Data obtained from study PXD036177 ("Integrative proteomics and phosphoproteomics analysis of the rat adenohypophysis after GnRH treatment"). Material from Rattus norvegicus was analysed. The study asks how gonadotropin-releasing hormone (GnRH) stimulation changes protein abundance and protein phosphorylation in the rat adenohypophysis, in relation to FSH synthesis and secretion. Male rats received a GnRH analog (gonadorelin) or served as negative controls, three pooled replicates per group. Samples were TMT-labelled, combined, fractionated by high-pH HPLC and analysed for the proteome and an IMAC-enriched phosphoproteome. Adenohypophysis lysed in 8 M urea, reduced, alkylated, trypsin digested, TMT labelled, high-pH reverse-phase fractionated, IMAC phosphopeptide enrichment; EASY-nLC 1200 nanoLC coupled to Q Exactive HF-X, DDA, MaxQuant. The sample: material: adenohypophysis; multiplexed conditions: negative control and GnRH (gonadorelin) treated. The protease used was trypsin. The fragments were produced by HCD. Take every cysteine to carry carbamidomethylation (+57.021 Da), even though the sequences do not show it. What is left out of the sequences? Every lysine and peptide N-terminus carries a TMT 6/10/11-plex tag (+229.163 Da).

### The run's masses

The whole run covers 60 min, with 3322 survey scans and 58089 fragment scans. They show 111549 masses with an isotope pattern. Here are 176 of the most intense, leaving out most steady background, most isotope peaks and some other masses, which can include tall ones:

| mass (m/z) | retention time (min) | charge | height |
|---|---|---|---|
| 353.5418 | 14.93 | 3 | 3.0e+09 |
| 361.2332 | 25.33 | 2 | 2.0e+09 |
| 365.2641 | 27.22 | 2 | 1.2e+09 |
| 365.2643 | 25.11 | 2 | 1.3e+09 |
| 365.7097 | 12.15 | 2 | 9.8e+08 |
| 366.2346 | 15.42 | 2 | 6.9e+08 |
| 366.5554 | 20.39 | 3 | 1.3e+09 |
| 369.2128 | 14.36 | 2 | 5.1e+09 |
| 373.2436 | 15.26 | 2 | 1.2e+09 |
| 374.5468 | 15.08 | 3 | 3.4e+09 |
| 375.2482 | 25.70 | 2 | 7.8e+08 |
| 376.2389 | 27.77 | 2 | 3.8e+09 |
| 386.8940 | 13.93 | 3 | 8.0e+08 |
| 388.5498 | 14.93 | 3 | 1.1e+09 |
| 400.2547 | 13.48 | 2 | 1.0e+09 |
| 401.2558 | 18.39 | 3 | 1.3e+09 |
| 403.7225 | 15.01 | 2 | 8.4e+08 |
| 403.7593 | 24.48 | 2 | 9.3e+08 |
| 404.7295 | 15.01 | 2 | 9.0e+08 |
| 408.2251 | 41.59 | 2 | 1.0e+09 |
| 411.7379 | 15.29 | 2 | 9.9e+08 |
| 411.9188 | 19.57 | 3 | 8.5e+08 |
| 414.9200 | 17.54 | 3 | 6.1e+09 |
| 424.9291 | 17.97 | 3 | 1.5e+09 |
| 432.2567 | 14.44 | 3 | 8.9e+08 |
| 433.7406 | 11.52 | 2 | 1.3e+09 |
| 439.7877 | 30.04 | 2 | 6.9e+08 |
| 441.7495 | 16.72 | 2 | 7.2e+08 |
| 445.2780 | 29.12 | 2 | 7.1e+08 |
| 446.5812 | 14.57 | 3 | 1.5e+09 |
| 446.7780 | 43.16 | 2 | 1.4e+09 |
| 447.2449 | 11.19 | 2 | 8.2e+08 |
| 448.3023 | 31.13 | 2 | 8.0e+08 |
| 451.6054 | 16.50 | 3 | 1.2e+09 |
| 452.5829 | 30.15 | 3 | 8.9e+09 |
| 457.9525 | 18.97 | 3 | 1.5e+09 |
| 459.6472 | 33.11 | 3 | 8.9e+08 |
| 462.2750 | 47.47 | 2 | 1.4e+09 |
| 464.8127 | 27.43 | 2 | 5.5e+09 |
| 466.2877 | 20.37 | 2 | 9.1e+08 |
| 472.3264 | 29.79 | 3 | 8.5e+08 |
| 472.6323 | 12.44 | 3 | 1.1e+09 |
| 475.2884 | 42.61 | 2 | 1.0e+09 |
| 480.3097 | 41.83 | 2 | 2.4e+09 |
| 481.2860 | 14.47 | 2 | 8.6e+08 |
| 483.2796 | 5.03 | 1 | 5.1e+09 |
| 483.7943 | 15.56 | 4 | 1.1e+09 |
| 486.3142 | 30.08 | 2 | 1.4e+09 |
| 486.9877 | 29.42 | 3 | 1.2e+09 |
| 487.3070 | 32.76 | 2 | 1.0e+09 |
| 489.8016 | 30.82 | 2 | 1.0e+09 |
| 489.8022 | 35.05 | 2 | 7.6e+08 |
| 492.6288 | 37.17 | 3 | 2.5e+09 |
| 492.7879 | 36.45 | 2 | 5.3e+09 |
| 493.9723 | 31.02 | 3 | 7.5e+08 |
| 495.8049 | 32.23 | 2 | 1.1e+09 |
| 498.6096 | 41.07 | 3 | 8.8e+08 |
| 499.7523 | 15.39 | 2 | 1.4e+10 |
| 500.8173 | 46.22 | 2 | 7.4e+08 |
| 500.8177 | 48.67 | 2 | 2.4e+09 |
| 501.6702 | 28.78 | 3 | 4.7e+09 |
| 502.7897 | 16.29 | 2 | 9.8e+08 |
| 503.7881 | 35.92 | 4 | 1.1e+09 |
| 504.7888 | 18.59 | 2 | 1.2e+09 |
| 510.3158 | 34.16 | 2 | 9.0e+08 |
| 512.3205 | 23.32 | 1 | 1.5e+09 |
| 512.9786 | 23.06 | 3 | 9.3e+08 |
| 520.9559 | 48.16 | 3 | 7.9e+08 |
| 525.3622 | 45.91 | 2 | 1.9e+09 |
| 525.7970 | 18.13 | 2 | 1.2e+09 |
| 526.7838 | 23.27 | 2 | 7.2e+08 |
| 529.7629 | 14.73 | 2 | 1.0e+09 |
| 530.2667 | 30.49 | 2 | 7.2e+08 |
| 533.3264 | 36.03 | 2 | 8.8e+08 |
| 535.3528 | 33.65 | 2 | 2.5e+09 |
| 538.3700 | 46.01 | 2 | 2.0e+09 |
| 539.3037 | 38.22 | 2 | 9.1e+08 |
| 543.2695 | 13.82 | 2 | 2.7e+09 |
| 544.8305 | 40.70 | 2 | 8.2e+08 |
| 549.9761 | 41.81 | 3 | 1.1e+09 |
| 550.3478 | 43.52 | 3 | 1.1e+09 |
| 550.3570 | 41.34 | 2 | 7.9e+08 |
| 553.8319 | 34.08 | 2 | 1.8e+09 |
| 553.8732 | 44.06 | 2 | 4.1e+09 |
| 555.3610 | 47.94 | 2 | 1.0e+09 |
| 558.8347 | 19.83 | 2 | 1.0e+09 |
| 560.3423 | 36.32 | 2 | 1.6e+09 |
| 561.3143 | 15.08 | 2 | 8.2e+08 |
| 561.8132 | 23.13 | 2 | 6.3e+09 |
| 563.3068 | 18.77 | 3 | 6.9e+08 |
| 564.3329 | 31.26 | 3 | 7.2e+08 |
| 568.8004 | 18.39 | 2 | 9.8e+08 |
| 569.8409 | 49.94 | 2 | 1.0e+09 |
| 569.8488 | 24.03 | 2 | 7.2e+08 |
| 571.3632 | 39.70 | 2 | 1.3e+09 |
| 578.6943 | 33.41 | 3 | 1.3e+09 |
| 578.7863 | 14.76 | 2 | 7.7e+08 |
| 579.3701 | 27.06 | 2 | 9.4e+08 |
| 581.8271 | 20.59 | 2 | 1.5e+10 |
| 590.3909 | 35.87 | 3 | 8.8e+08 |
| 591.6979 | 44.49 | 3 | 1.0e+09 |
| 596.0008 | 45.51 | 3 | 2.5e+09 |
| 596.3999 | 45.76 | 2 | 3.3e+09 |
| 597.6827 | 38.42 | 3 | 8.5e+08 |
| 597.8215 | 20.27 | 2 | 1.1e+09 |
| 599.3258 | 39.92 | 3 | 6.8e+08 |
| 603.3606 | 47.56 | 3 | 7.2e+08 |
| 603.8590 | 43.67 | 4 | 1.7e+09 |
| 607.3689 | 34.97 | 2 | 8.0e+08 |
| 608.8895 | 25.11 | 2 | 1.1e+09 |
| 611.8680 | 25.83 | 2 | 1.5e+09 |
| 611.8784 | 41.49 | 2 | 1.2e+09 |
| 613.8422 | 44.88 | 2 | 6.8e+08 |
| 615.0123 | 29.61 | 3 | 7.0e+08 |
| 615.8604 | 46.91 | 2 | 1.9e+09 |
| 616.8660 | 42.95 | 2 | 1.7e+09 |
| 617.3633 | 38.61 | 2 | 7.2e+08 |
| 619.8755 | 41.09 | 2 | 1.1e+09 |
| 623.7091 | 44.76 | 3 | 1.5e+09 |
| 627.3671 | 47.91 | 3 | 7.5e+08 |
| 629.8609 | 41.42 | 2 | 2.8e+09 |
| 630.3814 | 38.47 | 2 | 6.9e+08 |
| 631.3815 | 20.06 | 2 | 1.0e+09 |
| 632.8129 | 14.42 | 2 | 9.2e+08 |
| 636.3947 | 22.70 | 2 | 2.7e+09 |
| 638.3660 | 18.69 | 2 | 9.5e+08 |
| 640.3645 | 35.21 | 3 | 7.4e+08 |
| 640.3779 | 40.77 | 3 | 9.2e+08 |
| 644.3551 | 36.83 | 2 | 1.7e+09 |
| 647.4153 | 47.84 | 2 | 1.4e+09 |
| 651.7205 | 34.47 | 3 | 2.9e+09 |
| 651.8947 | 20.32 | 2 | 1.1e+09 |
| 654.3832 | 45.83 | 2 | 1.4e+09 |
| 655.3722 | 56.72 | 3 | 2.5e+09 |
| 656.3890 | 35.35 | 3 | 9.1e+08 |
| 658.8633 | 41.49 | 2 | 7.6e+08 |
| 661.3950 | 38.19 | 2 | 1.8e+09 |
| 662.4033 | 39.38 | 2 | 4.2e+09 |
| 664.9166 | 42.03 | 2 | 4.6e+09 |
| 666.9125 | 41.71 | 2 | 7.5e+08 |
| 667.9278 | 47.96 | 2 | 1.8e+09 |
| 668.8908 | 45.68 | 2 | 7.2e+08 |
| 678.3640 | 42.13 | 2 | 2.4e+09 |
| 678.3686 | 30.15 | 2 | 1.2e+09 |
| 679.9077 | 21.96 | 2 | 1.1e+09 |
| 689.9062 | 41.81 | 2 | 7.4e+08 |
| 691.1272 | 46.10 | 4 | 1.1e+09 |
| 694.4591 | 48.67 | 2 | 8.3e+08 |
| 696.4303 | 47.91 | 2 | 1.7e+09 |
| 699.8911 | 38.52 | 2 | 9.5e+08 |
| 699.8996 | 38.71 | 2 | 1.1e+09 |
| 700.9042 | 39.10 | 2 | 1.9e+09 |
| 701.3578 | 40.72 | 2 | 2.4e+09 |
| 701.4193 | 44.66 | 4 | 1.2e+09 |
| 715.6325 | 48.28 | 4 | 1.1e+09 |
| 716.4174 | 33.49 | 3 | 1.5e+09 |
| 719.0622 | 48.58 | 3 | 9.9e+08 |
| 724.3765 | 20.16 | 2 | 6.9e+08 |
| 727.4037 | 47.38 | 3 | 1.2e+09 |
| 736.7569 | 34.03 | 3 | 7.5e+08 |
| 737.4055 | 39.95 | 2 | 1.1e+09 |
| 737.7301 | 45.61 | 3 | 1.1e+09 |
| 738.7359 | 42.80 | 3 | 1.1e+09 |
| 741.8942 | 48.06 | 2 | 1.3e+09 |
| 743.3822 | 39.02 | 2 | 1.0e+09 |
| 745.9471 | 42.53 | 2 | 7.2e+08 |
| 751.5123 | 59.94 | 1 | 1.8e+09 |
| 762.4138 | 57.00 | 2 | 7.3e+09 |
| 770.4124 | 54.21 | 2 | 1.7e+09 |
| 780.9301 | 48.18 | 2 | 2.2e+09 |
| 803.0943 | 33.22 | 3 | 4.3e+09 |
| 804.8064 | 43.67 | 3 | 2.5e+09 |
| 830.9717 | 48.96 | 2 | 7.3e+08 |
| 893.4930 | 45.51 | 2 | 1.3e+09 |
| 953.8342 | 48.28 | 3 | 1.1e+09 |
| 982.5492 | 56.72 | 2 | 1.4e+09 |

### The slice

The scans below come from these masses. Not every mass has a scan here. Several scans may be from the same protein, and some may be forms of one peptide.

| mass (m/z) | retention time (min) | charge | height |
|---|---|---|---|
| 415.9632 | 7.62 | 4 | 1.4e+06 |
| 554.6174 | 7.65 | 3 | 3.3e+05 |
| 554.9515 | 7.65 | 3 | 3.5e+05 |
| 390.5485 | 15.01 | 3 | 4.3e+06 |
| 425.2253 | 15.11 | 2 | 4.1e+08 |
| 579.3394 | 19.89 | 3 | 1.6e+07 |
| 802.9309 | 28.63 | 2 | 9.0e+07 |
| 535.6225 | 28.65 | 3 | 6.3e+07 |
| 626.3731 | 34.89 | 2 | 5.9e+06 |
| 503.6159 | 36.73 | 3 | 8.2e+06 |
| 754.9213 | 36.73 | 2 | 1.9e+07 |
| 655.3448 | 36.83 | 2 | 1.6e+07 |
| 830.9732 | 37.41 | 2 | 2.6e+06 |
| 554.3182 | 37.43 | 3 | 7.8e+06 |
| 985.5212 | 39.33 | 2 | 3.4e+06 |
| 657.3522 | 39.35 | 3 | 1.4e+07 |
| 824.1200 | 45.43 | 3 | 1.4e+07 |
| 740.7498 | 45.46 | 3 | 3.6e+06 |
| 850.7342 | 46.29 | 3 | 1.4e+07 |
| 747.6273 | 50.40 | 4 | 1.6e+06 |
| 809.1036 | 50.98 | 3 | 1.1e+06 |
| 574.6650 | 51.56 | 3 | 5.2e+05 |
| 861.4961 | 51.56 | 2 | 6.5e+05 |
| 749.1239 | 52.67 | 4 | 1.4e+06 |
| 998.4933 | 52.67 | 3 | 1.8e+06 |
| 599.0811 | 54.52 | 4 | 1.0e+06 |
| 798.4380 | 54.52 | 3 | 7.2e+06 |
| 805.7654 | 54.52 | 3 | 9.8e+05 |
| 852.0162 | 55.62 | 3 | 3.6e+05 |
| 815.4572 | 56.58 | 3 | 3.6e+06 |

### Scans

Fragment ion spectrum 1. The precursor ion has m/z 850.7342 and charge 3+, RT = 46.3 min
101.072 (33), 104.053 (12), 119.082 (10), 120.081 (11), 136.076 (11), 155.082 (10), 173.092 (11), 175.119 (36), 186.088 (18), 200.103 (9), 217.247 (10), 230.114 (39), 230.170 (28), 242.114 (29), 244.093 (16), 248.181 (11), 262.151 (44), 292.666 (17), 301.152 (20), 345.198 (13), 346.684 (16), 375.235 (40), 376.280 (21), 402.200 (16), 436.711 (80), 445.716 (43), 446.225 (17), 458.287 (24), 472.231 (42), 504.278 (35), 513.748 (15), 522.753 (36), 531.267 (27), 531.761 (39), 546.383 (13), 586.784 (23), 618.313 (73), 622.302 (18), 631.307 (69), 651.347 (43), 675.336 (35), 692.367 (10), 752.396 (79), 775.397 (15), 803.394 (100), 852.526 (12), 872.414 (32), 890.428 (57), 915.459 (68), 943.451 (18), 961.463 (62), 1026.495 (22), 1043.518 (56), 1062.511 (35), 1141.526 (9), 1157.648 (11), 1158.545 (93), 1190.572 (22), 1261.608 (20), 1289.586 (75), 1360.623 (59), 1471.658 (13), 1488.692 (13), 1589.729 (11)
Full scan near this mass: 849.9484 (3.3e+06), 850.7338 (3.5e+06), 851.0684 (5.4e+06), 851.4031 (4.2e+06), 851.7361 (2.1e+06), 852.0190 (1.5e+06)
What each peak is: 175.119 = y1 +R; 262.151 = y2 +S; 375.235 = y3 +L; 504.278 = y4 +E; 651.347 = y5 +F; 752.396 = y6 +T; 915.459 = y7 +Y; 1043.518 = y8 +Q; 1158.545 = y9 +D; 1289.586 = y10 +M; 1360.623 = y11 +A; 1488.692 = y12 +Q; 1589.729 = y13 +T; 345.198 = b1 +D; 458.287 = b2 +L; 618.313 = b3 +C; 675.336 = b4 +G; 803.394 = b5 +Q; 890.428 = b6 +S; 961.463 = b7 +A; 1062.511 = b8 +T; 1190.572 = b9 +Q; 1261.608 = b10 +A; 1026.495 = y8-NH3; 513.748 = y8-NH3 2+; 1141.526 = y9-NH3; 1471.658 = y12-NH3; 872.414 = b6-H2O; 943.451 = b7-H2O; 775.397 = a5; 155.082 = internal AT-H2O; 173.092 = internal AT; 186.088 = internal GQ; 200.103 = internal QA; 230.114 = internal TQ; 244.093 = internal DQ; 301.152 = internal ATQ; 101.072 = Q immonium; 104.053 = M immonium; 120.081 = F immonium; 136.076 = Y immonium; 230.170 = whole tag
Best candidate: DLCGQSATQAMDQYTFELSR
Chance of being right: 99%
Other candidates: none found
Source protein: Vitamin D-binding protein (Gc, P04276)

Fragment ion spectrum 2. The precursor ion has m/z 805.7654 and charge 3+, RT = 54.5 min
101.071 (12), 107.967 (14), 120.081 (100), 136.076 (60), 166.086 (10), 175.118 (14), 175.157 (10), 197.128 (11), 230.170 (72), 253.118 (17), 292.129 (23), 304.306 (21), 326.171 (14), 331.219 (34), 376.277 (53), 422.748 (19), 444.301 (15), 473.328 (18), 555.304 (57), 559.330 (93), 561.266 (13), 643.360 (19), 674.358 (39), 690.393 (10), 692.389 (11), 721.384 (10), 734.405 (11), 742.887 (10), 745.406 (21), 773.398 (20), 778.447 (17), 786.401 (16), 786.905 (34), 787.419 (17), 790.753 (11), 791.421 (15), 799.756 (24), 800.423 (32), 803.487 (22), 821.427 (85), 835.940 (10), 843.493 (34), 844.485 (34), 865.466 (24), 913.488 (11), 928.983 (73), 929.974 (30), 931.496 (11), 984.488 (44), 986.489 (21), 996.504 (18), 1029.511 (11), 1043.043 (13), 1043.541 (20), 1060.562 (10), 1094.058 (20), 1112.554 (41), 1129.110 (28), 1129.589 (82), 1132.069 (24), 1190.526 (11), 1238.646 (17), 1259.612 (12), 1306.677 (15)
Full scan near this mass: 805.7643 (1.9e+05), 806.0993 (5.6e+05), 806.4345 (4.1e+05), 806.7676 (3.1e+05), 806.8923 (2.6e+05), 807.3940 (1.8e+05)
What each peak is: none
Best candidate: no reliable match

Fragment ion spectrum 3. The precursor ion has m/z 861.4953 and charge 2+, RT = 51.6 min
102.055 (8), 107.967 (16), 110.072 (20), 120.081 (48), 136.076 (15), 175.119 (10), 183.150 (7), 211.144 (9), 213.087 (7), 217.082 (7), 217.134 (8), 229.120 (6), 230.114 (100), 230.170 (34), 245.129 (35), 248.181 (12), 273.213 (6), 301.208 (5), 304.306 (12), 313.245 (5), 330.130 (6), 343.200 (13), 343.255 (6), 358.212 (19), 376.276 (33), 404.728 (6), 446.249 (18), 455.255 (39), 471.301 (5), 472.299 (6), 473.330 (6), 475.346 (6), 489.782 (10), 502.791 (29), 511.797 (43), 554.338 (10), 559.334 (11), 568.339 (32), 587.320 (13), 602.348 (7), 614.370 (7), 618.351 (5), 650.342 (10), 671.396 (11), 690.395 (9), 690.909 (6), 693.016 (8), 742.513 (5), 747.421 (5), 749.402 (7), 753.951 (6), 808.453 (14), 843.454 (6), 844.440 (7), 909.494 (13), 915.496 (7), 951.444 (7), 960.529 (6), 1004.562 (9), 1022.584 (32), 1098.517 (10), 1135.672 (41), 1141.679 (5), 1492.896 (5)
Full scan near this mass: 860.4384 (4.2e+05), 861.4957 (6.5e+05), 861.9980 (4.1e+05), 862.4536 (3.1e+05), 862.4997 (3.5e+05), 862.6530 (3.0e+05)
What each peak is: 230.114 = y2 +PN; 343.200 = y3 +L; 587.320 = y5 +PF; 343.255 = b1 +L; 472.299 = b2 +E; 614.370 = b4 +AA; 671.396 = b5 +G; 808.453 = b6 +H; 909.494 = b7 +T; 455.255 = b7 2+; 1022.584 = b8 +L; 511.797 = b8 2+; 1135.672 = b9 +I; 568.339 = b9 2+; 690.395 = b11 2+ +PF; 1492.896 = b12 +L; 213.087 = y2-NH3; 446.249 = b7-H2O 2+; 502.791 = b8-H2O 2+; 559.334 = b9-H2O 2+; 183.150 = internal IP-CO; 211.144 = internal IP; 217.134 = internal PF-CO; 245.129 = internal PF; 358.212 = internal IPF; 471.301 = internal LIPF; 102.055 = E immonium; 110.072 = H immonium; 120.081 = F immonium; 230.170 = whole tag
Best candidate: LEAAGHTLIPFLPN
Chance of being right: 99%
Other candidates: none found
Source protein: Fatty-acid amide hydrolase 1 (Faah, P97612)

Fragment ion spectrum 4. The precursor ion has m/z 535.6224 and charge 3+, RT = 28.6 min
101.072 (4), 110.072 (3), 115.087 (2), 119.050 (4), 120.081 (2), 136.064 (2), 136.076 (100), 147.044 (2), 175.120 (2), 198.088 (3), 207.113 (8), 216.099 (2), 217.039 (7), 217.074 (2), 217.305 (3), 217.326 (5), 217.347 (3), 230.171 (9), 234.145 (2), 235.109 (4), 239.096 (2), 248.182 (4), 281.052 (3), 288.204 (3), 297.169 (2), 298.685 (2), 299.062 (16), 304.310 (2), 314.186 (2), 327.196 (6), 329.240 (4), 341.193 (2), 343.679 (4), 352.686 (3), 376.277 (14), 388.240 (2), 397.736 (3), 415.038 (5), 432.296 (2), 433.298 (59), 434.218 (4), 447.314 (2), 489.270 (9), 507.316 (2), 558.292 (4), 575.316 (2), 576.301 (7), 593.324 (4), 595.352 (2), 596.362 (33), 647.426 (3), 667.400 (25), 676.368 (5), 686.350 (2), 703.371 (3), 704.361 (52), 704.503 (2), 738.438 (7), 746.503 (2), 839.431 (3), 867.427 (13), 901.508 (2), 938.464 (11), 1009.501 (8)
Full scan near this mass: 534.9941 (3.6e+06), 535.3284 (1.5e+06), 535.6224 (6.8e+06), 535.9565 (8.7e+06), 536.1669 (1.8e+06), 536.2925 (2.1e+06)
What each peak is: 376.277 = y1 +K; 433.298 = y2 +G; 596.362 = y3 +Y; 298.685 = y3 2+; 667.400 = y4 +A; 738.438 = y5 +A; 901.508 = y6 +Y; 329.240 = b1 +V; 489.270 = b2 +C; 576.301 = b3 +S; 704.361 = b4 +Q; 867.427 = b5 +Y; 938.464 = b6 +A; 1009.501 = b7 +A; 558.292 = b3-H2O; 686.350 = b4-H2O; 676.368 = a4; 839.431 = a5; 198.088 = internal SQ-H2O; 207.113 = internal YA-CO; 216.099 = internal SQ; 235.109 = internal YA; 101.072 = Q immonium; 136.076 = Y immonium; 230.171 = whole tag
Best candidate: VCSQYAAYGK
Chance of being right: 99%
Other candidates: none found
Source protein: Vitamin D-binding protein (Gc, P04276)

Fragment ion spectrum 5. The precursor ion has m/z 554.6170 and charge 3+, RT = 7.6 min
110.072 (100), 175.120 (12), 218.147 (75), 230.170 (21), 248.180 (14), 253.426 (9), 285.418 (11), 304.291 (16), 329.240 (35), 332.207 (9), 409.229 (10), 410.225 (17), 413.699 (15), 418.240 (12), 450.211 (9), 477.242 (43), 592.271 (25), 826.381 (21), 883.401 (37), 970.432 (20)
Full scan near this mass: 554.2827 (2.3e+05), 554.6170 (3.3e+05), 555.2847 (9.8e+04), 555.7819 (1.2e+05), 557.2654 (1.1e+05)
What each peak is: 175.120 = y1 +R; 477.242 = y5; 592.271 = y6 +D; 826.381 = y8 +PH; 413.699 = y8 2+; 883.401 = y9 +G; 970.432 = y10 +S; 329.240 = b1 +V; 418.240 = b6 2+; 409.229 = b6-H2O 2+; 450.211 = internal PQHS; 110.072 = H immonium; 230.170 = whole tag
Best candidate: VPQHSGPHDTSGGR as its M+1 isotope
Chance of being right: 99%
Other candidates: none found
Source protein: RNA polymerase II subunit A C-terminal domain phosphatase (Ctdp1, A0A0G2K0J7)

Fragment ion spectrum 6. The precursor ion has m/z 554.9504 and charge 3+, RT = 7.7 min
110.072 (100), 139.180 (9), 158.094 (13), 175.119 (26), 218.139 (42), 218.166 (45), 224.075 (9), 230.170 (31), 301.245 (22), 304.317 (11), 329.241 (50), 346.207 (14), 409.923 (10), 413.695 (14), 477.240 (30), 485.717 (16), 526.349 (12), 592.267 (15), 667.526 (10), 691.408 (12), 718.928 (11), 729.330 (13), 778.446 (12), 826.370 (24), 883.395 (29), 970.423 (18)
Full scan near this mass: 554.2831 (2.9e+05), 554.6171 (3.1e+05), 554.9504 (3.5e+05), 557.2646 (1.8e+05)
What each peak is: 175.119 = y1 +R; 477.240 = y5; 592.267 = y6 +D; 729.330 = y7 +H; 826.370 = y8 +P; 413.695 = y8 2+; 883.395 = y9 +G; 970.423 = y10 +S; 485.717 = y10 2+; 329.241 = b1 +V; 691.408 = b4 +PQH; 346.207 = b4 2+; 778.446 = b5 +S; 158.094 = y1-NH3; 301.245 = a1; 526.349 = a3; 110.072 = H immonium; 230.170 = whole tag
Best candidate: VPQHSGPHDTSGGR as its M+2 isotope
Chance of being right: 90%
Other candidates: none found
Source protein: RNA polymerase II subunit A C-terminal domain phosphatase (Ctdp1, A0A0G2K0J7)

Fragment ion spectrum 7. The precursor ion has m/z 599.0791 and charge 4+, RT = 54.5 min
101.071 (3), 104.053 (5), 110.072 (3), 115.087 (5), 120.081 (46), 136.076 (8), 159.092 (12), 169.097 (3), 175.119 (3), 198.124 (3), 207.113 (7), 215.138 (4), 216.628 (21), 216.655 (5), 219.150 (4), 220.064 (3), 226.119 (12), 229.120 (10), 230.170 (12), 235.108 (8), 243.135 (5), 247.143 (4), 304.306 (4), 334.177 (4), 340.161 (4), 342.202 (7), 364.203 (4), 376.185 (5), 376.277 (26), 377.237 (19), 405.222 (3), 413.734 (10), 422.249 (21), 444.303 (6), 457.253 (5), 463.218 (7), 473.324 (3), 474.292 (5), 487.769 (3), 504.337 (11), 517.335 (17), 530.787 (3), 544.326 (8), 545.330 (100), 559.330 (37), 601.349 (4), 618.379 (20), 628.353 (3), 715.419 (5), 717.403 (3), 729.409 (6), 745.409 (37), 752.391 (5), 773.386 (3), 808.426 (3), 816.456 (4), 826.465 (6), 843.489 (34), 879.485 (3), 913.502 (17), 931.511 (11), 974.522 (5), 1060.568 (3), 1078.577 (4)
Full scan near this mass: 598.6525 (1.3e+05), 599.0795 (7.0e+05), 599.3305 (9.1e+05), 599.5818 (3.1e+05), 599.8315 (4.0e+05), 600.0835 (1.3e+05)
What each peak is: 376.277 = y1 +K; 504.337 = y2 +Q; 618.379 = y3 +N; 843.489 = y5 +PQ; 422.249 = y5 2+; 974.522 = y6 +M; 487.769 = y6 2+; 444.303 = b2 +TI; 559.330 = b3 +D; 745.409 = b4 +W; 931.511 = b6 +VS; 1078.577 = b7 +F; 601.349 = y3-NH3; 729.409 = y4-NH3; 413.734 = y5-NH3 2+; 826.465 = b5-H2O; 913.502 = b6-H2O; 1060.568 = b7-H2O; 198.124 = internal PQ-CO; 207.113 = internal SF-CO; 215.138 = internal EI-CO; 219.150 = internal FV-CO; 226.119 = internal PQ; 229.120 = internal ID; 235.108 = internal SF; 243.135 = internal EI; 247.143 = internal FV; 334.177 = internal VSF; 340.161 = internal PQN; 342.202 = internal VEI; 376.185 = internal FVE; 463.218 = internal SFVE; 101.071 = Q immonium; 104.053 = M immonium; 120.081 = F immonium; 159.092 = W immonium; 230.170 = whole tag
Best candidate: TIDWVSFVEIMPQNQK
Chance of being right: 99%
Other candidates: none found
Source protein: ATP synthase peripheral stalk subunit d, mitochondrial (Atp5pd, P31399)

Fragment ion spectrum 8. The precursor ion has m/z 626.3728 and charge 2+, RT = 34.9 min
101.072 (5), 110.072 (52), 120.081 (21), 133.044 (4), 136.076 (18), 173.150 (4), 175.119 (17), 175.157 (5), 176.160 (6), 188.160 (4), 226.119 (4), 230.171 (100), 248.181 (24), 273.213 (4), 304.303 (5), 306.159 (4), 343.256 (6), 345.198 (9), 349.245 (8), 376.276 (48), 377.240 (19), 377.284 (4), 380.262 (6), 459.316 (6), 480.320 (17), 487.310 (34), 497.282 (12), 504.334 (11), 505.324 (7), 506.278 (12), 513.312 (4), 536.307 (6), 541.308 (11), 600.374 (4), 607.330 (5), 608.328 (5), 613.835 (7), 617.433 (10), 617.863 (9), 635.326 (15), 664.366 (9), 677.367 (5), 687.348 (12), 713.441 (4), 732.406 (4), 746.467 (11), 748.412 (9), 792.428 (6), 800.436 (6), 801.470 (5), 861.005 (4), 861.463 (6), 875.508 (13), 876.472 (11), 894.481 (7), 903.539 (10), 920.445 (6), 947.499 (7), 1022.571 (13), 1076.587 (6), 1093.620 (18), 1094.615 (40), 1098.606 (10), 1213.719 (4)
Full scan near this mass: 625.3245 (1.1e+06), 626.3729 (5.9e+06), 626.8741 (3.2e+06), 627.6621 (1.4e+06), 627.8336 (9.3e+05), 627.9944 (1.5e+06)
What each peak is: 376.276 = y1 +K; 504.334 = y3 +AG; 875.508 = y6 +LEE; 377.240 = b1 +F; 748.412 = b4 +LEE; 876.472 = b6 +AG; 487.310 = y3-NH3; 349.245 = a1; 617.863 = precursor-NH3 2+; 120.081 = F immonium; 230.171 = whole tag
Best candidate: FLEEAGK
Chance of being right: 40%
Other candidates: none found
Source protein: Uncharacterized protein (ENSRNOG00000066981, A0A8I6ABF9), if the peptide is right

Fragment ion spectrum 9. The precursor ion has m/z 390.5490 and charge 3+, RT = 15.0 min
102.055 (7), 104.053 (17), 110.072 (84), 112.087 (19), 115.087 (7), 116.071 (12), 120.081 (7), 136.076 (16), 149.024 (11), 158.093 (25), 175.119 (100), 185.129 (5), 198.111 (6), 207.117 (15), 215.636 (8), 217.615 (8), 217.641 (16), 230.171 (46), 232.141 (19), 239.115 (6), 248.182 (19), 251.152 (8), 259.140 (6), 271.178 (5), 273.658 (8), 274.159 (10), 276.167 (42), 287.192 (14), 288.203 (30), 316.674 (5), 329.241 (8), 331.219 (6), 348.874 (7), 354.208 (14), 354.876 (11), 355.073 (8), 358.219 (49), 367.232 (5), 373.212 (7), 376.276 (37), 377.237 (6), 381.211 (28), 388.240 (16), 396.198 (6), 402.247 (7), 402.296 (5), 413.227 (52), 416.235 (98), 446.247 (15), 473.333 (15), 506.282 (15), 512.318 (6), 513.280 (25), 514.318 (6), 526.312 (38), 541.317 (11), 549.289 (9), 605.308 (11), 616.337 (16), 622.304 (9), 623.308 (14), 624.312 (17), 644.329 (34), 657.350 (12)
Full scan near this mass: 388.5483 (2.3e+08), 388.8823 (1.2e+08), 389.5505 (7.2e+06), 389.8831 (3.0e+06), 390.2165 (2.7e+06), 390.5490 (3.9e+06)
What each peak is: 175.119 = y1 +R; 276.167 = y2 +T; 413.227 = y3 +H; 207.117 = y3 2+; 526.312 = y4 +L; 657.350 = y5 +M; 287.192 = b1 +G; 416.235 = b2 +E; 644.329 = b4 +PM; 158.093 = y1-NH3; 259.140 = y2-NH3; 396.198 = y3-NH3; 198.111 = y3-H2O 2+; 388.240 = a2; 616.337 = a4; 239.115 = internal HT; 251.152 = internal LH; 102.055 = E immonium; 104.053 = M immonium; 110.072 = H immonium; 112.087 = R-NH3 immonium; 230.171 = whole tag
Best candidate: GEPMLHTR
Chance of being right: 99%
Other candidates: none found
Source protein: RNA polymerase II subunit A C-terminal domain phosphatase (Ctdp1, A0A0G2K0J7)

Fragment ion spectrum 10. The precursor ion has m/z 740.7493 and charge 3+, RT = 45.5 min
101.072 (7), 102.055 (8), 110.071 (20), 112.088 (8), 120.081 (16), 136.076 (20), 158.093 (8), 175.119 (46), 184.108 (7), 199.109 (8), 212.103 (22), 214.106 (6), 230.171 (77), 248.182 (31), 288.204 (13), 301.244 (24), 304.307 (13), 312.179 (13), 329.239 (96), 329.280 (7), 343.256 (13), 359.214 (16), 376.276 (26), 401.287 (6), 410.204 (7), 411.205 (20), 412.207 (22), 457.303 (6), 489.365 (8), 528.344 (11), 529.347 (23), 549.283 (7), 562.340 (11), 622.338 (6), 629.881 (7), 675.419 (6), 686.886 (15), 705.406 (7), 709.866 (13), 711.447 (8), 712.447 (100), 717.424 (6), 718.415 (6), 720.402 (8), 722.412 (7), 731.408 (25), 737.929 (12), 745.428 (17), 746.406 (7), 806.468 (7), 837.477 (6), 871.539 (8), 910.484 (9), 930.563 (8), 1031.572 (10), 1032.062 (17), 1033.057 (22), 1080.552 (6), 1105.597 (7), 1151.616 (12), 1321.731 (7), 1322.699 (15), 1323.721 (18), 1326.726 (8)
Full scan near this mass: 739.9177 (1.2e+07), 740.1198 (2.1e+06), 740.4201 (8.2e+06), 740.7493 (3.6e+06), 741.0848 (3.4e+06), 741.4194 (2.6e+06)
What each peak is: 175.119 = y1 +R; 288.204 = y2 +L; 401.287 = y3 +I; 746.406 = y6 +ESE; 745.428 = y11 2+; 343.256 = b1 +I; 731.408 = b4 +CID; 629.881 = b7 2+ +KGL; 737.929 = b9 2+ +TD; 910.484 = b12 2+ +ESE; 158.093 = y1-NH3; 102.055 = E immonium; 112.088 = R-NH3 immonium; 230.171 = whole tag
Best candidate: ICIDKGLTDESEILR
Chance of being right: 99%
Other candidates: none found
Source protein: HID1 domain containing (Hid1, D4A0C3)

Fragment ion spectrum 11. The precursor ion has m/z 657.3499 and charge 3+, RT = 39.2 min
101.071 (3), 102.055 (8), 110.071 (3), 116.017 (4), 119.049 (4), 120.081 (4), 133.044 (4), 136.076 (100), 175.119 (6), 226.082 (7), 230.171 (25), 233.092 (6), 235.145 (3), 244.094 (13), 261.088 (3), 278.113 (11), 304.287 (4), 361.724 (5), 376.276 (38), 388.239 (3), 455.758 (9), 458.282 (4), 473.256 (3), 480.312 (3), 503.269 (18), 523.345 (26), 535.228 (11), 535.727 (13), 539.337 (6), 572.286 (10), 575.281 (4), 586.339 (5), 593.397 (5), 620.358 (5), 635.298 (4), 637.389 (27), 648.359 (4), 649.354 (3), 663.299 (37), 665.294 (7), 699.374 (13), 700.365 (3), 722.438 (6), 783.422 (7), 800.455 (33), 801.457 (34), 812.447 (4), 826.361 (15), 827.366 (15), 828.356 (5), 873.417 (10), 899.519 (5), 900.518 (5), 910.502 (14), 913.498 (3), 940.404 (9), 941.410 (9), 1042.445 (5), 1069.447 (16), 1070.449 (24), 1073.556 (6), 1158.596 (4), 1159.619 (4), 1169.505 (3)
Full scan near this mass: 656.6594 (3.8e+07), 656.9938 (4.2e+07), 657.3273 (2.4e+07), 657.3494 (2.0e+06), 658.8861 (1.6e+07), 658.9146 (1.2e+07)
What each peak is: 376.276 = y1 +K; 539.337 = y2 +Y; 699.374 = y3 +C; 812.447 = y4 +L; 913.498 = y5 +T; 575.281 = b3 +EES; 873.417 = b6 +PSN; 1158.596 = b9 +LAT; 102.055 = E immonium; 133.044 = C(cam) immonium; 136.076 = Y immonium; 230.171 = whole tag
Best candidate: EESPSNLATLCYK
Chance of being right: 99%
Other candidates: none found
Source protein: HID1 domain containing (Hid1, D4A0C3)
Probably mixed in: SADCYNEVYNFK (3+, m/z 656.66): 388.239 = b2; 503.269 = b3; 523.345 = y2; 637.389 = y3; 663.299 = b4; 826.361 = b5; 899.519 = y5; 940.404 = b6; 1069.447 = b7

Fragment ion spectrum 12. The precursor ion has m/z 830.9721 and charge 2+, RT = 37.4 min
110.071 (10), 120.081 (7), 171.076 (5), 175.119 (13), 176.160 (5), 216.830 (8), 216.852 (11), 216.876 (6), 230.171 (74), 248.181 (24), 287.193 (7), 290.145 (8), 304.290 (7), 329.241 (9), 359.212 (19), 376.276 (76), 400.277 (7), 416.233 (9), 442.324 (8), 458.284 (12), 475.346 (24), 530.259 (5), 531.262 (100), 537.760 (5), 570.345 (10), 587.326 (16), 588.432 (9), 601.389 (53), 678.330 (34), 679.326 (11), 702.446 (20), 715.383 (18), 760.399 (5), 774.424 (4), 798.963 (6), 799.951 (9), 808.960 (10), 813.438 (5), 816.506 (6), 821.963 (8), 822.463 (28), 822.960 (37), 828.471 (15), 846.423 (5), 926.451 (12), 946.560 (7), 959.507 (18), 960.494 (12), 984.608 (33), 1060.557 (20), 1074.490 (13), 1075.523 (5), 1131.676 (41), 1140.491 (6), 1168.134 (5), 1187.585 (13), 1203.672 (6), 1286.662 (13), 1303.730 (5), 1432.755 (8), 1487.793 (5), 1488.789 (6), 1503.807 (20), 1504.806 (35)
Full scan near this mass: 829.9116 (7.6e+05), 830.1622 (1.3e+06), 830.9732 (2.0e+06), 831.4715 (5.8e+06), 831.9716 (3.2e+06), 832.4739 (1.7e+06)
What each peak is: 376.276 = y1 +K; 601.389 = y3 +PQ; 702.446 = y4 +T; 946.560 = y6 +LM; 1203.672 = y8 +EQ; 359.212 = b1 +E; 458.284 = b2 +V; 587.326 = b3 +E; 715.383 = b4 +Q; 828.471 = b5 +L; 959.507 = b6 +M; 1060.557 = b7 +T; 821.963 = precursor-H2O 2+; 822.463 = precursor-NH3 2+; 230.171 = whole tag; 822.960 = precursor-NH3 2+ 13C
Best candidate: EVEQLMTPQK
Chance of being right: 99%
Other candidates: none found
Source protein: Fatty-acid amide hydrolase 1 (Faah, P97612)

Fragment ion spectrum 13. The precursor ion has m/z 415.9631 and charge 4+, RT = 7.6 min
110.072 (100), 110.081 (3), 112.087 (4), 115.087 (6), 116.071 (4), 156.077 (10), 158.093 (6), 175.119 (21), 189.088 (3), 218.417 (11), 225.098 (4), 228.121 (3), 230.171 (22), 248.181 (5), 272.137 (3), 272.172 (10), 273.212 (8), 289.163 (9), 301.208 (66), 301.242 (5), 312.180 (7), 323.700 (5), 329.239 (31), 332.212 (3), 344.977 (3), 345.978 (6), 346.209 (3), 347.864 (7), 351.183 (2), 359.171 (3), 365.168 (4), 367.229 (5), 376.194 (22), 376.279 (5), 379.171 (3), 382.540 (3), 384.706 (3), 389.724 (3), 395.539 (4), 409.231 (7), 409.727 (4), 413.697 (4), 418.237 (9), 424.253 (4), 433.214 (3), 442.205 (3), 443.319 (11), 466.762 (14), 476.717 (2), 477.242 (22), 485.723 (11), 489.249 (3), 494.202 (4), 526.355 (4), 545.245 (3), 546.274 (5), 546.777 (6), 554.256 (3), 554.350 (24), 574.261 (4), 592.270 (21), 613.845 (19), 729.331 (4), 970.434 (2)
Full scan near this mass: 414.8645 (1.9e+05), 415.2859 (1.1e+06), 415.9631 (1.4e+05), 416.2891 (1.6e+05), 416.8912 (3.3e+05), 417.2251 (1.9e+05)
What each peak is: 175.119 = y1 +R; 289.163 = y3 +GG; 376.194 = y4 +S; 477.242 = y5 +T; 592.270 = y6 +D; 729.331 = y7 +H; 365.168 = y7 2+; 413.697 = y8 2+ +P; 442.205 = y9 2+ +G; 970.434 = y10 +S; 485.723 = y10 2+; 554.256 = y11 2+ +H; 329.239 = b1 +V; 554.350 = b3 +PQ; 346.209 = b4 2+ +H; 389.724 = b5 2+ +S; 418.237 = b6 2+ +G; 466.762 = b7 2+ +P; 395.539 = b9 3+ +HD; 158.093 = y1-NH3; 272.137 = y3-NH3; 359.171 = y4-NH3; 574.261 = y6-H2O; 476.717 = y10-H2O 2+; 545.245 = y11-H2O 2+; 409.231 = b6-H2O 2+; 409.727 = b6-NH3 2+; 301.242 = a1; 526.355 = a3; 189.088 = internal TS; 225.098 = internal HS; 379.171 = internal HSGP; 110.072 = H immonium; 112.087 = R-NH3 immonium; 230.171 = whole tag
Best candidate: VPQHSGPHDTSGGR
Chance of being right: 90%
Other candidates: none found
Source protein: RNA polymerase II subunit A C-terminal domain phosphatase (Ctdp1, A0A0G2K0J7)

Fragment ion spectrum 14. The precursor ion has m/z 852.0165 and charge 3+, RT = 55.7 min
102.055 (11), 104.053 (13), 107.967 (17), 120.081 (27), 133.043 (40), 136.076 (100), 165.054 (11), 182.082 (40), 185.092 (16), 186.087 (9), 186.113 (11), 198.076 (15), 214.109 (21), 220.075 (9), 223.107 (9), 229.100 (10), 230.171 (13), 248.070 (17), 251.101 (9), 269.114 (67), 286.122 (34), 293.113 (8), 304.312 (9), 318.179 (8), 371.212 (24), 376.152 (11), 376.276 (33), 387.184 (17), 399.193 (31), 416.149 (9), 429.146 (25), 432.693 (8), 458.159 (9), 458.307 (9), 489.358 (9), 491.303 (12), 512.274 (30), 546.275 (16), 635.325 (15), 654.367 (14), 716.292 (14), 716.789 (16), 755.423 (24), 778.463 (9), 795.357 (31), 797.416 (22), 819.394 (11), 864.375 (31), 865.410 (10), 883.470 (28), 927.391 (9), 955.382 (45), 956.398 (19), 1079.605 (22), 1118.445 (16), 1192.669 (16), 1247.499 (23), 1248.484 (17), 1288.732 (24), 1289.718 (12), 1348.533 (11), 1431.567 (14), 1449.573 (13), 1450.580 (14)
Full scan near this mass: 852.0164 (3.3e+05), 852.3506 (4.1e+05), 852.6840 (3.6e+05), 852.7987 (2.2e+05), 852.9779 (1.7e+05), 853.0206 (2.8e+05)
What each peak is: 182.082 = y1 +Y; 269.114 = y2 +S; 429.146 = y3 +C; 635.325 = b3 +FEE; 795.357 = b4 +C; 955.382 = b5 +C; 1118.445 = b6 +Y; 1247.499 = b7 +E; 1348.533 = b8 +T; 1449.573 = b9 +T; 251.101 = y2-H2O; 1431.567 = b9-H2O; 927.391 = a5; 286.122 = internal PMG; 318.179 = internal GIF; 546.275 = internal PMGIF; 102.055 = E immonium; 104.053 = M immonium; 120.081 = F immonium; 133.043 = C(cam) immonium; 136.076 = Y immonium; 230.171 = whole tag; 1450.580 = b9 13C
Best candidate: FEECCYETTPMGIFMCSY
Chance of being right: 99%
Other candidates: none found
Source protein: Vitamin D-binding protein (Gc, P04276)

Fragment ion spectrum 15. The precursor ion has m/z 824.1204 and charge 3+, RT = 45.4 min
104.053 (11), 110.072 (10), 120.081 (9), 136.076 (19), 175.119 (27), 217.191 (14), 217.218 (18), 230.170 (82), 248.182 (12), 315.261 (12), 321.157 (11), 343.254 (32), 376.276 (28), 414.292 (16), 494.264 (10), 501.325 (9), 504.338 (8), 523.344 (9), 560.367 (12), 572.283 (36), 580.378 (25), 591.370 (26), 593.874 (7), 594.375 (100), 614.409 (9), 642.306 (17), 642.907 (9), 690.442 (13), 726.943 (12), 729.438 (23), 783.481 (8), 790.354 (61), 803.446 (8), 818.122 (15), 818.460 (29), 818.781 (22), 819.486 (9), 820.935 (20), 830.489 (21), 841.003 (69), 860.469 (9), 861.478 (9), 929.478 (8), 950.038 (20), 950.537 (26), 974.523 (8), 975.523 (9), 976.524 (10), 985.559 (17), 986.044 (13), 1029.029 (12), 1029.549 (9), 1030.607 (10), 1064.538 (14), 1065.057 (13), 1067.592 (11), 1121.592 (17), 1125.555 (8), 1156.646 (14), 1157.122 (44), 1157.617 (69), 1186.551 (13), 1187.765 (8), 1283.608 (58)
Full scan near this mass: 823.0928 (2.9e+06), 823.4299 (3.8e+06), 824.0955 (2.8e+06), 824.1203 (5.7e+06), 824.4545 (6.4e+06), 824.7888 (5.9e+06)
What each peak is: 175.119 = y1 +R; 572.283 = y4 +AYY; 790.354 = y5 +W(+31.99); 1186.551 = y9; 1283.608 = y10 +P; 642.306 = y10 2+; 820.935 = y11 2+ +K; 1029.029 = y15 2+; 1064.538 = y16 2+ +A; 343.254 = b1 +L; 414.292 = b2 +A; 501.325 = b3 +S; 614.409 = b4 +L; 830.489 = b6 +SE; 594.375 = b7 2+ +K; 642.907 = b8 2+ +P; 726.943 = b10 2+ +PA; 783.481 = b11 2+ +I; 841.003 = b12 2+ +D; 950.038 = b13 2+ +W(+31.99); 985.559 = b14 2+ +A; 321.157 = y2-NH3; 315.261 = a1; 818.122 = precursor-H2O 3+; 494.264 = internal PPAID; 136.076 = Y immonium; 230.170 = whole tag; 818.460 = precursor-H2O 3+ 13C; 950.537 = b13 2+ 13C
Best candidate: LASLSEKPPAIDW(+31.99)AYYR
Chance of being right: 90%
Other candidates: none found
Source protein: ATP synthase peripheral stalk subunit d, mitochondrial (Atp5pd, P31399)

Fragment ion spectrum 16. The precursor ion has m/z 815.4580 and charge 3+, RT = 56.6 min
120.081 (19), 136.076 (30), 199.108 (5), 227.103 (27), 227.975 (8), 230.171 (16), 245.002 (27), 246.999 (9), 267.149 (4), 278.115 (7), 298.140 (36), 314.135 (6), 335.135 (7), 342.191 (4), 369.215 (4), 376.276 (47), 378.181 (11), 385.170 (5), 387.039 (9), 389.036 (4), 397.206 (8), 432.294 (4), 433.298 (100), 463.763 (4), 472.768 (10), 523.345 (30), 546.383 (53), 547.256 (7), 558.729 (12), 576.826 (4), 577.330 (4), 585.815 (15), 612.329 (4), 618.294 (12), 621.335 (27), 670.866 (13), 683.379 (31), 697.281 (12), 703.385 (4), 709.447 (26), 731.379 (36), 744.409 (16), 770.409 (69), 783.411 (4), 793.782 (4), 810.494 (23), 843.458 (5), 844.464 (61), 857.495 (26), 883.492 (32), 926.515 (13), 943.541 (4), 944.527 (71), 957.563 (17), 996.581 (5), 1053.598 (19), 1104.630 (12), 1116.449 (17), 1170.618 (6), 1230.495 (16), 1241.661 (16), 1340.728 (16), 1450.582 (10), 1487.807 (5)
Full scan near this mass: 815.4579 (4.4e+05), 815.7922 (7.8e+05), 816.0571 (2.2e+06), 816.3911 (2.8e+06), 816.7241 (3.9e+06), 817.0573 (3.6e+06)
What each peak is: 376.276 = y1 +K; 433.298 = y2 +G; 546.383 = y3 +L; 709.447 = y4 +Y; 810.494 = y5 +T; 957.563 = y6 +F; 1104.630 = y7 +F; 744.409 = b5; 857.495 = b6 +L; 944.527 = b7 +S; 1170.618 = b9 +PE; 1241.661 = b10 +A; 1340.728 = b11 +V; 1487.807 = b12 +F; 926.515 = b7-H2O; 199.108 = internal PE-CO; 227.103 = internal PE; 298.140 = internal PEA; 314.135 = internal SPE; 385.170 = internal SPEA; 120.081 = F immonium; 136.076 = Y immonium; 230.171 = whole tag
Best candidate: LQSGELSPEAVFFTYLGK
Chance of being right: 99%
Other candidates: none found
Source protein: Fatty-acid amide hydrolase 1 (Faah, P97612)

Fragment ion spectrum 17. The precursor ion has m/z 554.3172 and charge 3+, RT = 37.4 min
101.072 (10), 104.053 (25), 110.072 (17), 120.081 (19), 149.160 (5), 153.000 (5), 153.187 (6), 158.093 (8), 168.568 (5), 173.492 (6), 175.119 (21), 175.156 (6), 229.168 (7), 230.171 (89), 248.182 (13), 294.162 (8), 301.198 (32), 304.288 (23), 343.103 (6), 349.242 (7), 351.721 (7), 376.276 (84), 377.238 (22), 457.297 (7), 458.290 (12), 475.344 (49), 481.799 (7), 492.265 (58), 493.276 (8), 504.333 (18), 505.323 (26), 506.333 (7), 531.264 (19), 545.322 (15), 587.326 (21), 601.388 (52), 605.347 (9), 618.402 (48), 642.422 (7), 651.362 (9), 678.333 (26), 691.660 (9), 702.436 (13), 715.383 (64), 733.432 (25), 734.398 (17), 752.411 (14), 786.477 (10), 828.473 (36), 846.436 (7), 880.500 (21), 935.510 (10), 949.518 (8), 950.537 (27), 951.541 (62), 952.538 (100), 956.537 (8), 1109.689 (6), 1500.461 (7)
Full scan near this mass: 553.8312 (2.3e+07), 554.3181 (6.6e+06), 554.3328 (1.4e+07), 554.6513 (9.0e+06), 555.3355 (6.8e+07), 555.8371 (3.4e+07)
Same neutral mass as scan 12, in a different charge state and at about the same time. The peaks in common include that scan's b3, b4, b5, y1, y3 and y4.
What each peak is: 376.276 = y1 +K; 504.333 = y2 +Q; 601.388 = y3 +P; 301.198 = y3 2+; 702.436 = y4 +T; 351.721 = y4 2+; 587.326 = b3 +EVE; 715.383 = b4 +Q; 828.473 = b5 +L; 101.072 = Q immonium; 104.053 = M immonium; 230.171 = whole tag
Best candidate: EVEQLMTPQK
Chance of being right: 99%
Other candidates: none found
Source protein: Fatty-acid amide hydrolase 1 (Faah, P97612)

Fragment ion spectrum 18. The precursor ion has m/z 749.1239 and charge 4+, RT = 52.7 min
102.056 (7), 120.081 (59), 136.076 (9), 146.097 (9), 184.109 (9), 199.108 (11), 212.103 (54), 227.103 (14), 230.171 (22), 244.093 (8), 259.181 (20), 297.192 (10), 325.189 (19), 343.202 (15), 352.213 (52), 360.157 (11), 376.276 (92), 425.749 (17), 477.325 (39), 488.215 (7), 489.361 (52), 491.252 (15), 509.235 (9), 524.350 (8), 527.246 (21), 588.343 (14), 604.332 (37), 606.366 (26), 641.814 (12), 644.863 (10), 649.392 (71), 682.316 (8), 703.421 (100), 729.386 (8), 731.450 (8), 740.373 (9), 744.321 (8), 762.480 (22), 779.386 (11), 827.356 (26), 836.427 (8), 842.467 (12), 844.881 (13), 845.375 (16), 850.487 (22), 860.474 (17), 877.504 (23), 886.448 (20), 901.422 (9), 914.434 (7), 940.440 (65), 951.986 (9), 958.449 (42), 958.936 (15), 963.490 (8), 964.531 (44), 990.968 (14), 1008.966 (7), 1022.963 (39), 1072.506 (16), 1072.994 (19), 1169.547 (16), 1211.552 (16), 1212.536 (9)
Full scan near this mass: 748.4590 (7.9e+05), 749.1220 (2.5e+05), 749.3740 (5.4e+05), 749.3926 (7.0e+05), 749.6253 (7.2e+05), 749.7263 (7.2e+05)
What each peak is: 376.276 = y1 +K; 477.325 = y2 +T; 606.366 = y3 +E; 703.421 = y4 +P; 352.213 = y4 2+; 850.487 = y5 +F; 425.749 = y5 2+; 779.386 = y11 2+; 886.448 = y13 2+ +TI; 491.252 = b2 +NM(+15.99); 604.332 = b3 +I; 963.490 = b6 +PFD; 644.863 = y9-NH3 2+; 360.157 = internal PFD; 488.215 = internal PFDQ; 102.056 = E immonium; 120.081 = F immonium; 230.171 = whole tag
Best candidate: NM(+15.99)IPFDQMTIDDLNEVFPETK with a sodium ion in place of a proton (+21.982 Da) (unlocalised)
Chance of being right: 90%
Other candidates: none found
Source protein: ATP synthase peripheral stalk subunit d, mitochondrial (Atp5pd, P31399)

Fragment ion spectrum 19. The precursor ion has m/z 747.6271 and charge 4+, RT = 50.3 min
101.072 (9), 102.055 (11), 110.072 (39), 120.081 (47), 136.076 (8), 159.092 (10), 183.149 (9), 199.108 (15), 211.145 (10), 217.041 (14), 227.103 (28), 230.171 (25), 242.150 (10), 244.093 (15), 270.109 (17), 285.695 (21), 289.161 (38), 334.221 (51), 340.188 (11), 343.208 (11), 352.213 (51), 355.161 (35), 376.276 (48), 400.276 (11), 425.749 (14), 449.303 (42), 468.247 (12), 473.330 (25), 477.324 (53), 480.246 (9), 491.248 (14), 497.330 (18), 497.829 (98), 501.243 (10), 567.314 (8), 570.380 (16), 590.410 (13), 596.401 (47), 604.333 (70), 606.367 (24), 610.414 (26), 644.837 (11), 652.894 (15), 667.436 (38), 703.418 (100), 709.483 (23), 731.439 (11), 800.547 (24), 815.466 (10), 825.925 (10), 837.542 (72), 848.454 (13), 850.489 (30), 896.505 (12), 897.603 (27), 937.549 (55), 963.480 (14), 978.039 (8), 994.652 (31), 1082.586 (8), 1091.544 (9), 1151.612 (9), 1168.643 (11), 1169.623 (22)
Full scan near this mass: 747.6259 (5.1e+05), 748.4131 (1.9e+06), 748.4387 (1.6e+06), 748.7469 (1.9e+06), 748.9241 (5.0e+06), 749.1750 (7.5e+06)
Compared with scan 18, this peptide measures about 5.99 Da lighter. Recurring here: scan 18's b6, y1, y2, y3, y4, y4 2+, y5 and y5 2+.
What each peak is: 376.276 = y1 +K; 477.324 = y2 +T; 606.367 = y3 +E; 703.418 = y4 +P; 352.213 = y4 2+; 850.489 = y5 +F; 425.749 = y5 2+; 491.248 = b2 +NM(+15.99); 604.333 = b3 +I; 848.454 = b5 +PF; 963.480 = b6 +D; 1091.544 = b7 +Q; 343.208 = y4-H2O 2+; 101.072 = Q immonium; 102.055 = E immonium; 120.081 = F immonium; 230.171 = whole tag
Best candidate: NM(+15.99)IPFDQM(+15.99)TIDDLNEVFPETK
Chance of being right: 99%
Other candidates: none found
Source protein: ATP synthase peripheral stalk subunit d, mitochondrial (Atp5pd, P31399)

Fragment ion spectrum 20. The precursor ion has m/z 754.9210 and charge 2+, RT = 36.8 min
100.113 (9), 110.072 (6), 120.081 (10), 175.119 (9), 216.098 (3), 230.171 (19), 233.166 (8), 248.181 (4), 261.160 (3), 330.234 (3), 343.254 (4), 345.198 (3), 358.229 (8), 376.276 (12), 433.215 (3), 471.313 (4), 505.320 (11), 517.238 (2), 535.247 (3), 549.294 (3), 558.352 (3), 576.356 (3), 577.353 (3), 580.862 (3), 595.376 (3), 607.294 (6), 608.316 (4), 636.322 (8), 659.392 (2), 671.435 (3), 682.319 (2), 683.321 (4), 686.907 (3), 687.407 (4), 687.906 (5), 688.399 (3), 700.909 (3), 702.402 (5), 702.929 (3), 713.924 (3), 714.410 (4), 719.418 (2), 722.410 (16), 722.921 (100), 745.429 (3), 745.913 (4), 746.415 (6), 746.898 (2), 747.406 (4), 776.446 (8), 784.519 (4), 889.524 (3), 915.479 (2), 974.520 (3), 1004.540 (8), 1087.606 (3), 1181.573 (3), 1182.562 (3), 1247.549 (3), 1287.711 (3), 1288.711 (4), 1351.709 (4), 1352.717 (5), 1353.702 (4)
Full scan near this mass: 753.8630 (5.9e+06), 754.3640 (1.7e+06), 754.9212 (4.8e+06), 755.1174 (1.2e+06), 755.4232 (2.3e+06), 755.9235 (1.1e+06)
What each peak is: 175.119 = y1 +R; 358.229 = b1 +Q; 471.313 = b2 +L; 558.352 = b3 +S; 671.435 = b4 +L; 784.519 = b5 +L; 330.234 = a1; 722.921 = precursor-CH4SO 2+; 745.913 = precursor-H2O 2+; 746.415 = precursor-NH3 2+; 230.171 = whole tag
Best candidate: QLSLLTTM(+15.99)SNR
Chance of being right: 90%
Other candidates: none found
Source protein: a variant or close relative of Vitamin D-binding protein (Gc, P04276)

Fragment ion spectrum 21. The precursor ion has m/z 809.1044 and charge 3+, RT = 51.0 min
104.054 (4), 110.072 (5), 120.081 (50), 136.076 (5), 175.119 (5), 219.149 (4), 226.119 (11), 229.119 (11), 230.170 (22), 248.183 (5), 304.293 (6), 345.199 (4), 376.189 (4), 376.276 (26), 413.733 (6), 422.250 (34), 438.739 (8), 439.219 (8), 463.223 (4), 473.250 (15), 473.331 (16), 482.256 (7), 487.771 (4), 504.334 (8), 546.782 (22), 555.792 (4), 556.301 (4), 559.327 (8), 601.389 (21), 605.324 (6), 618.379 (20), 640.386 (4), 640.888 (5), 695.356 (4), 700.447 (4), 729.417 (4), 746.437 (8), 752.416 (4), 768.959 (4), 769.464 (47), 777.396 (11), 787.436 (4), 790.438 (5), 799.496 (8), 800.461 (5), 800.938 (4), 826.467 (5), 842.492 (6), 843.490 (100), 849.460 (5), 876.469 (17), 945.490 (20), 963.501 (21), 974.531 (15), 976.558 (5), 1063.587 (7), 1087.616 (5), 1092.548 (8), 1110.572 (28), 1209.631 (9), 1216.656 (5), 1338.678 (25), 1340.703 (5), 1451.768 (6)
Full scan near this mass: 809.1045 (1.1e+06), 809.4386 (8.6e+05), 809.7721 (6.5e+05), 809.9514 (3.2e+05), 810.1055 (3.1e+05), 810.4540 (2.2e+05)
Against scan 7, the neutral mass is about 32.00 Da heavier. The peaks in common include scan 7's b3, y1, y2, y3, y5, y5 2+, y6 and y6 2+. Shifted by that mass: that scan's b4 to 777.396, b6 to 963.501, b7 to 1110.572.
What each peak is: 376.276 = y1 +K; 504.334 = y2 +Q; 618.379 = y3 +N; 746.437 = y4 +Q; 843.490 = y5 +P; 422.250 = y5 2+; 974.531 = y6 +M; 487.771 = y6 2+; 1087.616 = y7 +I; 1216.656 = y8 +E; 559.327 = b3 +TID; 777.396 = b4 +W(+31.99); 876.469 = b5 +V; 963.501 = b6 +S; 1110.572 = b7 +F; 1209.631 = b8 +V; 1338.678 = b9 +E; 1451.768 = b10 +I; 729.417 = y4-NH3; 826.467 = y5-NH3; 413.733 = y5-NH3 2+; 945.490 = b6-H2O; 1092.548 = b7-H2O; 226.119 = internal PQ; 229.119 = internal ID; 376.189 = internal FVE; 463.223 = internal SFVE; 104.054 = M immonium; 120.081 = F immonium; 230.170 = whole tag
Best candidate: TIDW(+31.99)VSFVEIMPQNQK
Chance of being right: 90%
Other candidates: none found
Source protein: ATP synthase peripheral stalk subunit d, mitochondrial (Atp5pd, P31399)

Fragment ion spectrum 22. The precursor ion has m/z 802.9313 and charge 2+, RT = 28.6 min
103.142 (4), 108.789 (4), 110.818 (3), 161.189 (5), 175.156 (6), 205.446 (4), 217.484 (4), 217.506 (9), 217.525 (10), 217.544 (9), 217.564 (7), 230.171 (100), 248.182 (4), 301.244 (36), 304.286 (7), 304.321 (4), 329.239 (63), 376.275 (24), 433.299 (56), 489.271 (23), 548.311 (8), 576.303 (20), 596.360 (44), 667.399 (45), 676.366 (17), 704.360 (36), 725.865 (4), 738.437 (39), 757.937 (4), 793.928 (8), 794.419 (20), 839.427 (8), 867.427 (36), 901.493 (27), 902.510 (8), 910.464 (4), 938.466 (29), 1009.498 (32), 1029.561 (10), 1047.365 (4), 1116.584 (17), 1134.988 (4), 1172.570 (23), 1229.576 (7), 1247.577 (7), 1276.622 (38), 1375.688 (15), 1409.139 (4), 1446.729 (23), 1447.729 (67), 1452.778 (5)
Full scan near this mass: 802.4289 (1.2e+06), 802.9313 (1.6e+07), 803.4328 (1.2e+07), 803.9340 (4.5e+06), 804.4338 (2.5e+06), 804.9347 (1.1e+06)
The same neutral mass as scan 4, at another charge and at about the same time. The peaks in common include scan 4's b6, b7, y1, y2, y3, y4, y5 and y6.
What each peak is: 376.275 = y1 +K; 433.299 = y2 +G; 596.360 = y3 +Y; 667.399 = y4 +A; 738.437 = y5 +A; 901.493 = y6 +Y; 1029.561 = y7 +Q; 1116.584 = y8 +S; 1276.622 = y9 +C; 329.239 = b1 +V; 489.271 = b2 +C; 576.303 = b3 +S; 704.360 = b4 +Q; 867.427 = b5 +Y; 938.466 = b6 +A; 1009.498 = b7 +A; 1172.570 = b8 +Y; 1229.576 = b9 +G; 301.244 = a1; 548.311 = a3; 676.366 = a4; 839.427 = a5; 910.464 = a6; 793.928 = precursor-H2O 2+; 794.419 = precursor-NH3 2+; 230.171 = whole tag
Best candidate: VCSQYAAYGK
Chance of being right: 99%
Other candidates: none found
Source protein: Vitamin D-binding protein (Gc, P04276)

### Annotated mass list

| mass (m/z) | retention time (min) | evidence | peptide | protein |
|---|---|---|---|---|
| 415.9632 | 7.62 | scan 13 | VPQHSGPHDTSGGR | Ctdp1 |
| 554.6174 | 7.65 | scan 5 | VPQHSGPHDTSGGR as its M+1 isotope | Ctdp1 |
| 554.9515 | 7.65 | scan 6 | VPQHSGPHDTSGGR as its M+2 isotope | Ctdp1 |
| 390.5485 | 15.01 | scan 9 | GEPMLHTR | Ctdp1 |
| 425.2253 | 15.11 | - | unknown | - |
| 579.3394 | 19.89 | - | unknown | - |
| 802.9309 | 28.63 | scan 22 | VCSQYAAYGK | Gc |
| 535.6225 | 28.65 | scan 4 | VCSQYAAYGK | Gc |
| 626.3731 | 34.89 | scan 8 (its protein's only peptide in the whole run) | FLEEAGK (only a guess) | Uncharacterized protein (A0A8I6ABF9), if the peptide is right (rests on one peptide) |
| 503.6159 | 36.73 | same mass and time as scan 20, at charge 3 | QLSLLTTM(+15.99)SNR | a variant or close relative of Gc |
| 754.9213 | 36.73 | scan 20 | QLSLLTTM(+15.99)SNR | a variant or close relative of Gc |
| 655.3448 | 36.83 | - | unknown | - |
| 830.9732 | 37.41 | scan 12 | EVEQLMTPQK | Faah |
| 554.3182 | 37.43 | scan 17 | EVEQLMTPQK | Faah |
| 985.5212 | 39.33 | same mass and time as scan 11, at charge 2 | EESPSNLATLCYK | Hid1 |
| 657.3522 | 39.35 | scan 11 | EESPSNLATLCYK | Hid1 |
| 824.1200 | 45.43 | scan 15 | LASLSEKPPAIDW(+31.99)AYYR | Atp5pd |
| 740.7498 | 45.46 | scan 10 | ICIDKGLTDESEILR | Hid1 |
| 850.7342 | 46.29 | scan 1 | DLCGQSATQAMDQYTFELSR | Gc |
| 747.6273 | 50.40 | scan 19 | NM(+15.99)IPFDQM(+15.99)TIDDLNEVFPETK | Atp5pd |
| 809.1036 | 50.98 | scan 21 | TIDW(+31.99)VSFVEIMPQNQK | Atp5pd |
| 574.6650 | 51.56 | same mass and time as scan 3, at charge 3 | LEAAGHTLIPFLPN | Faah |
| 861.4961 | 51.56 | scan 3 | LEAAGHTLIPFLPN | Faah |
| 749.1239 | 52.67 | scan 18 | NM(+15.99)IPFDQMTIDDLNEVFPETK and a sodium ion in place of a proton (+21.982 Da), position not fixed by the fragments | Atp5pd |
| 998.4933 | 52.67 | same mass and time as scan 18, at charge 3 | NM(+15.99)IPFDQMTIDDLNEVFPETK plus a sodium ion in place of a proton (+21.982 Da), site not determined | Atp5pd |
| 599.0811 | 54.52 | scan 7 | TIDWVSFVEIMPQNQK | Atp5pd |
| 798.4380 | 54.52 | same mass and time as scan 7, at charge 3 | TIDWVSFVEIMPQNQK | Atp5pd |
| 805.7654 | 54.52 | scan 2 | unknown | - |
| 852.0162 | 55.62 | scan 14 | FEECCYETTPMGIFMCSY | Gc |
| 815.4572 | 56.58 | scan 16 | LQSGELSPEAVFFTYLGK | Faah |

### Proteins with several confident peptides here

- Scans 1, 4, 14, 20 and 22: 4 peptides of Vitamin D-binding protein (Gc, P04276) or of its close relatives.
- Scans 3, 12, 16 and 17: 3 peptides of Fatty-acid amide hydrolase 1 (Faah, P97612). These scans cover residues 86-103, 353-366 and 567-576 of its 579 residues.
- Scans 5, 6, 9 and 13: 2 peptides of RNA polymerase II subunit A C-terminal domain phosphatase (Ctdp1, A0A0G2K0J7). These scans cover residues 274-281 and 556-569 of its 1030 residues.
- Scans 7, 15, 18, 19 and 21: 3 peptides of ATP synthase peripheral stalk subunit d, mitochondrial (Atp5pd, P31399). These scans cover residues 10-25, 42-58 and 124-144 of its 161 residues.
- Scans 10 and 11: 2 peptides of HID1 domain containing (Hid1, D4A0C3). These scans cover residues 60-72 and 711-725 of its 788 residues.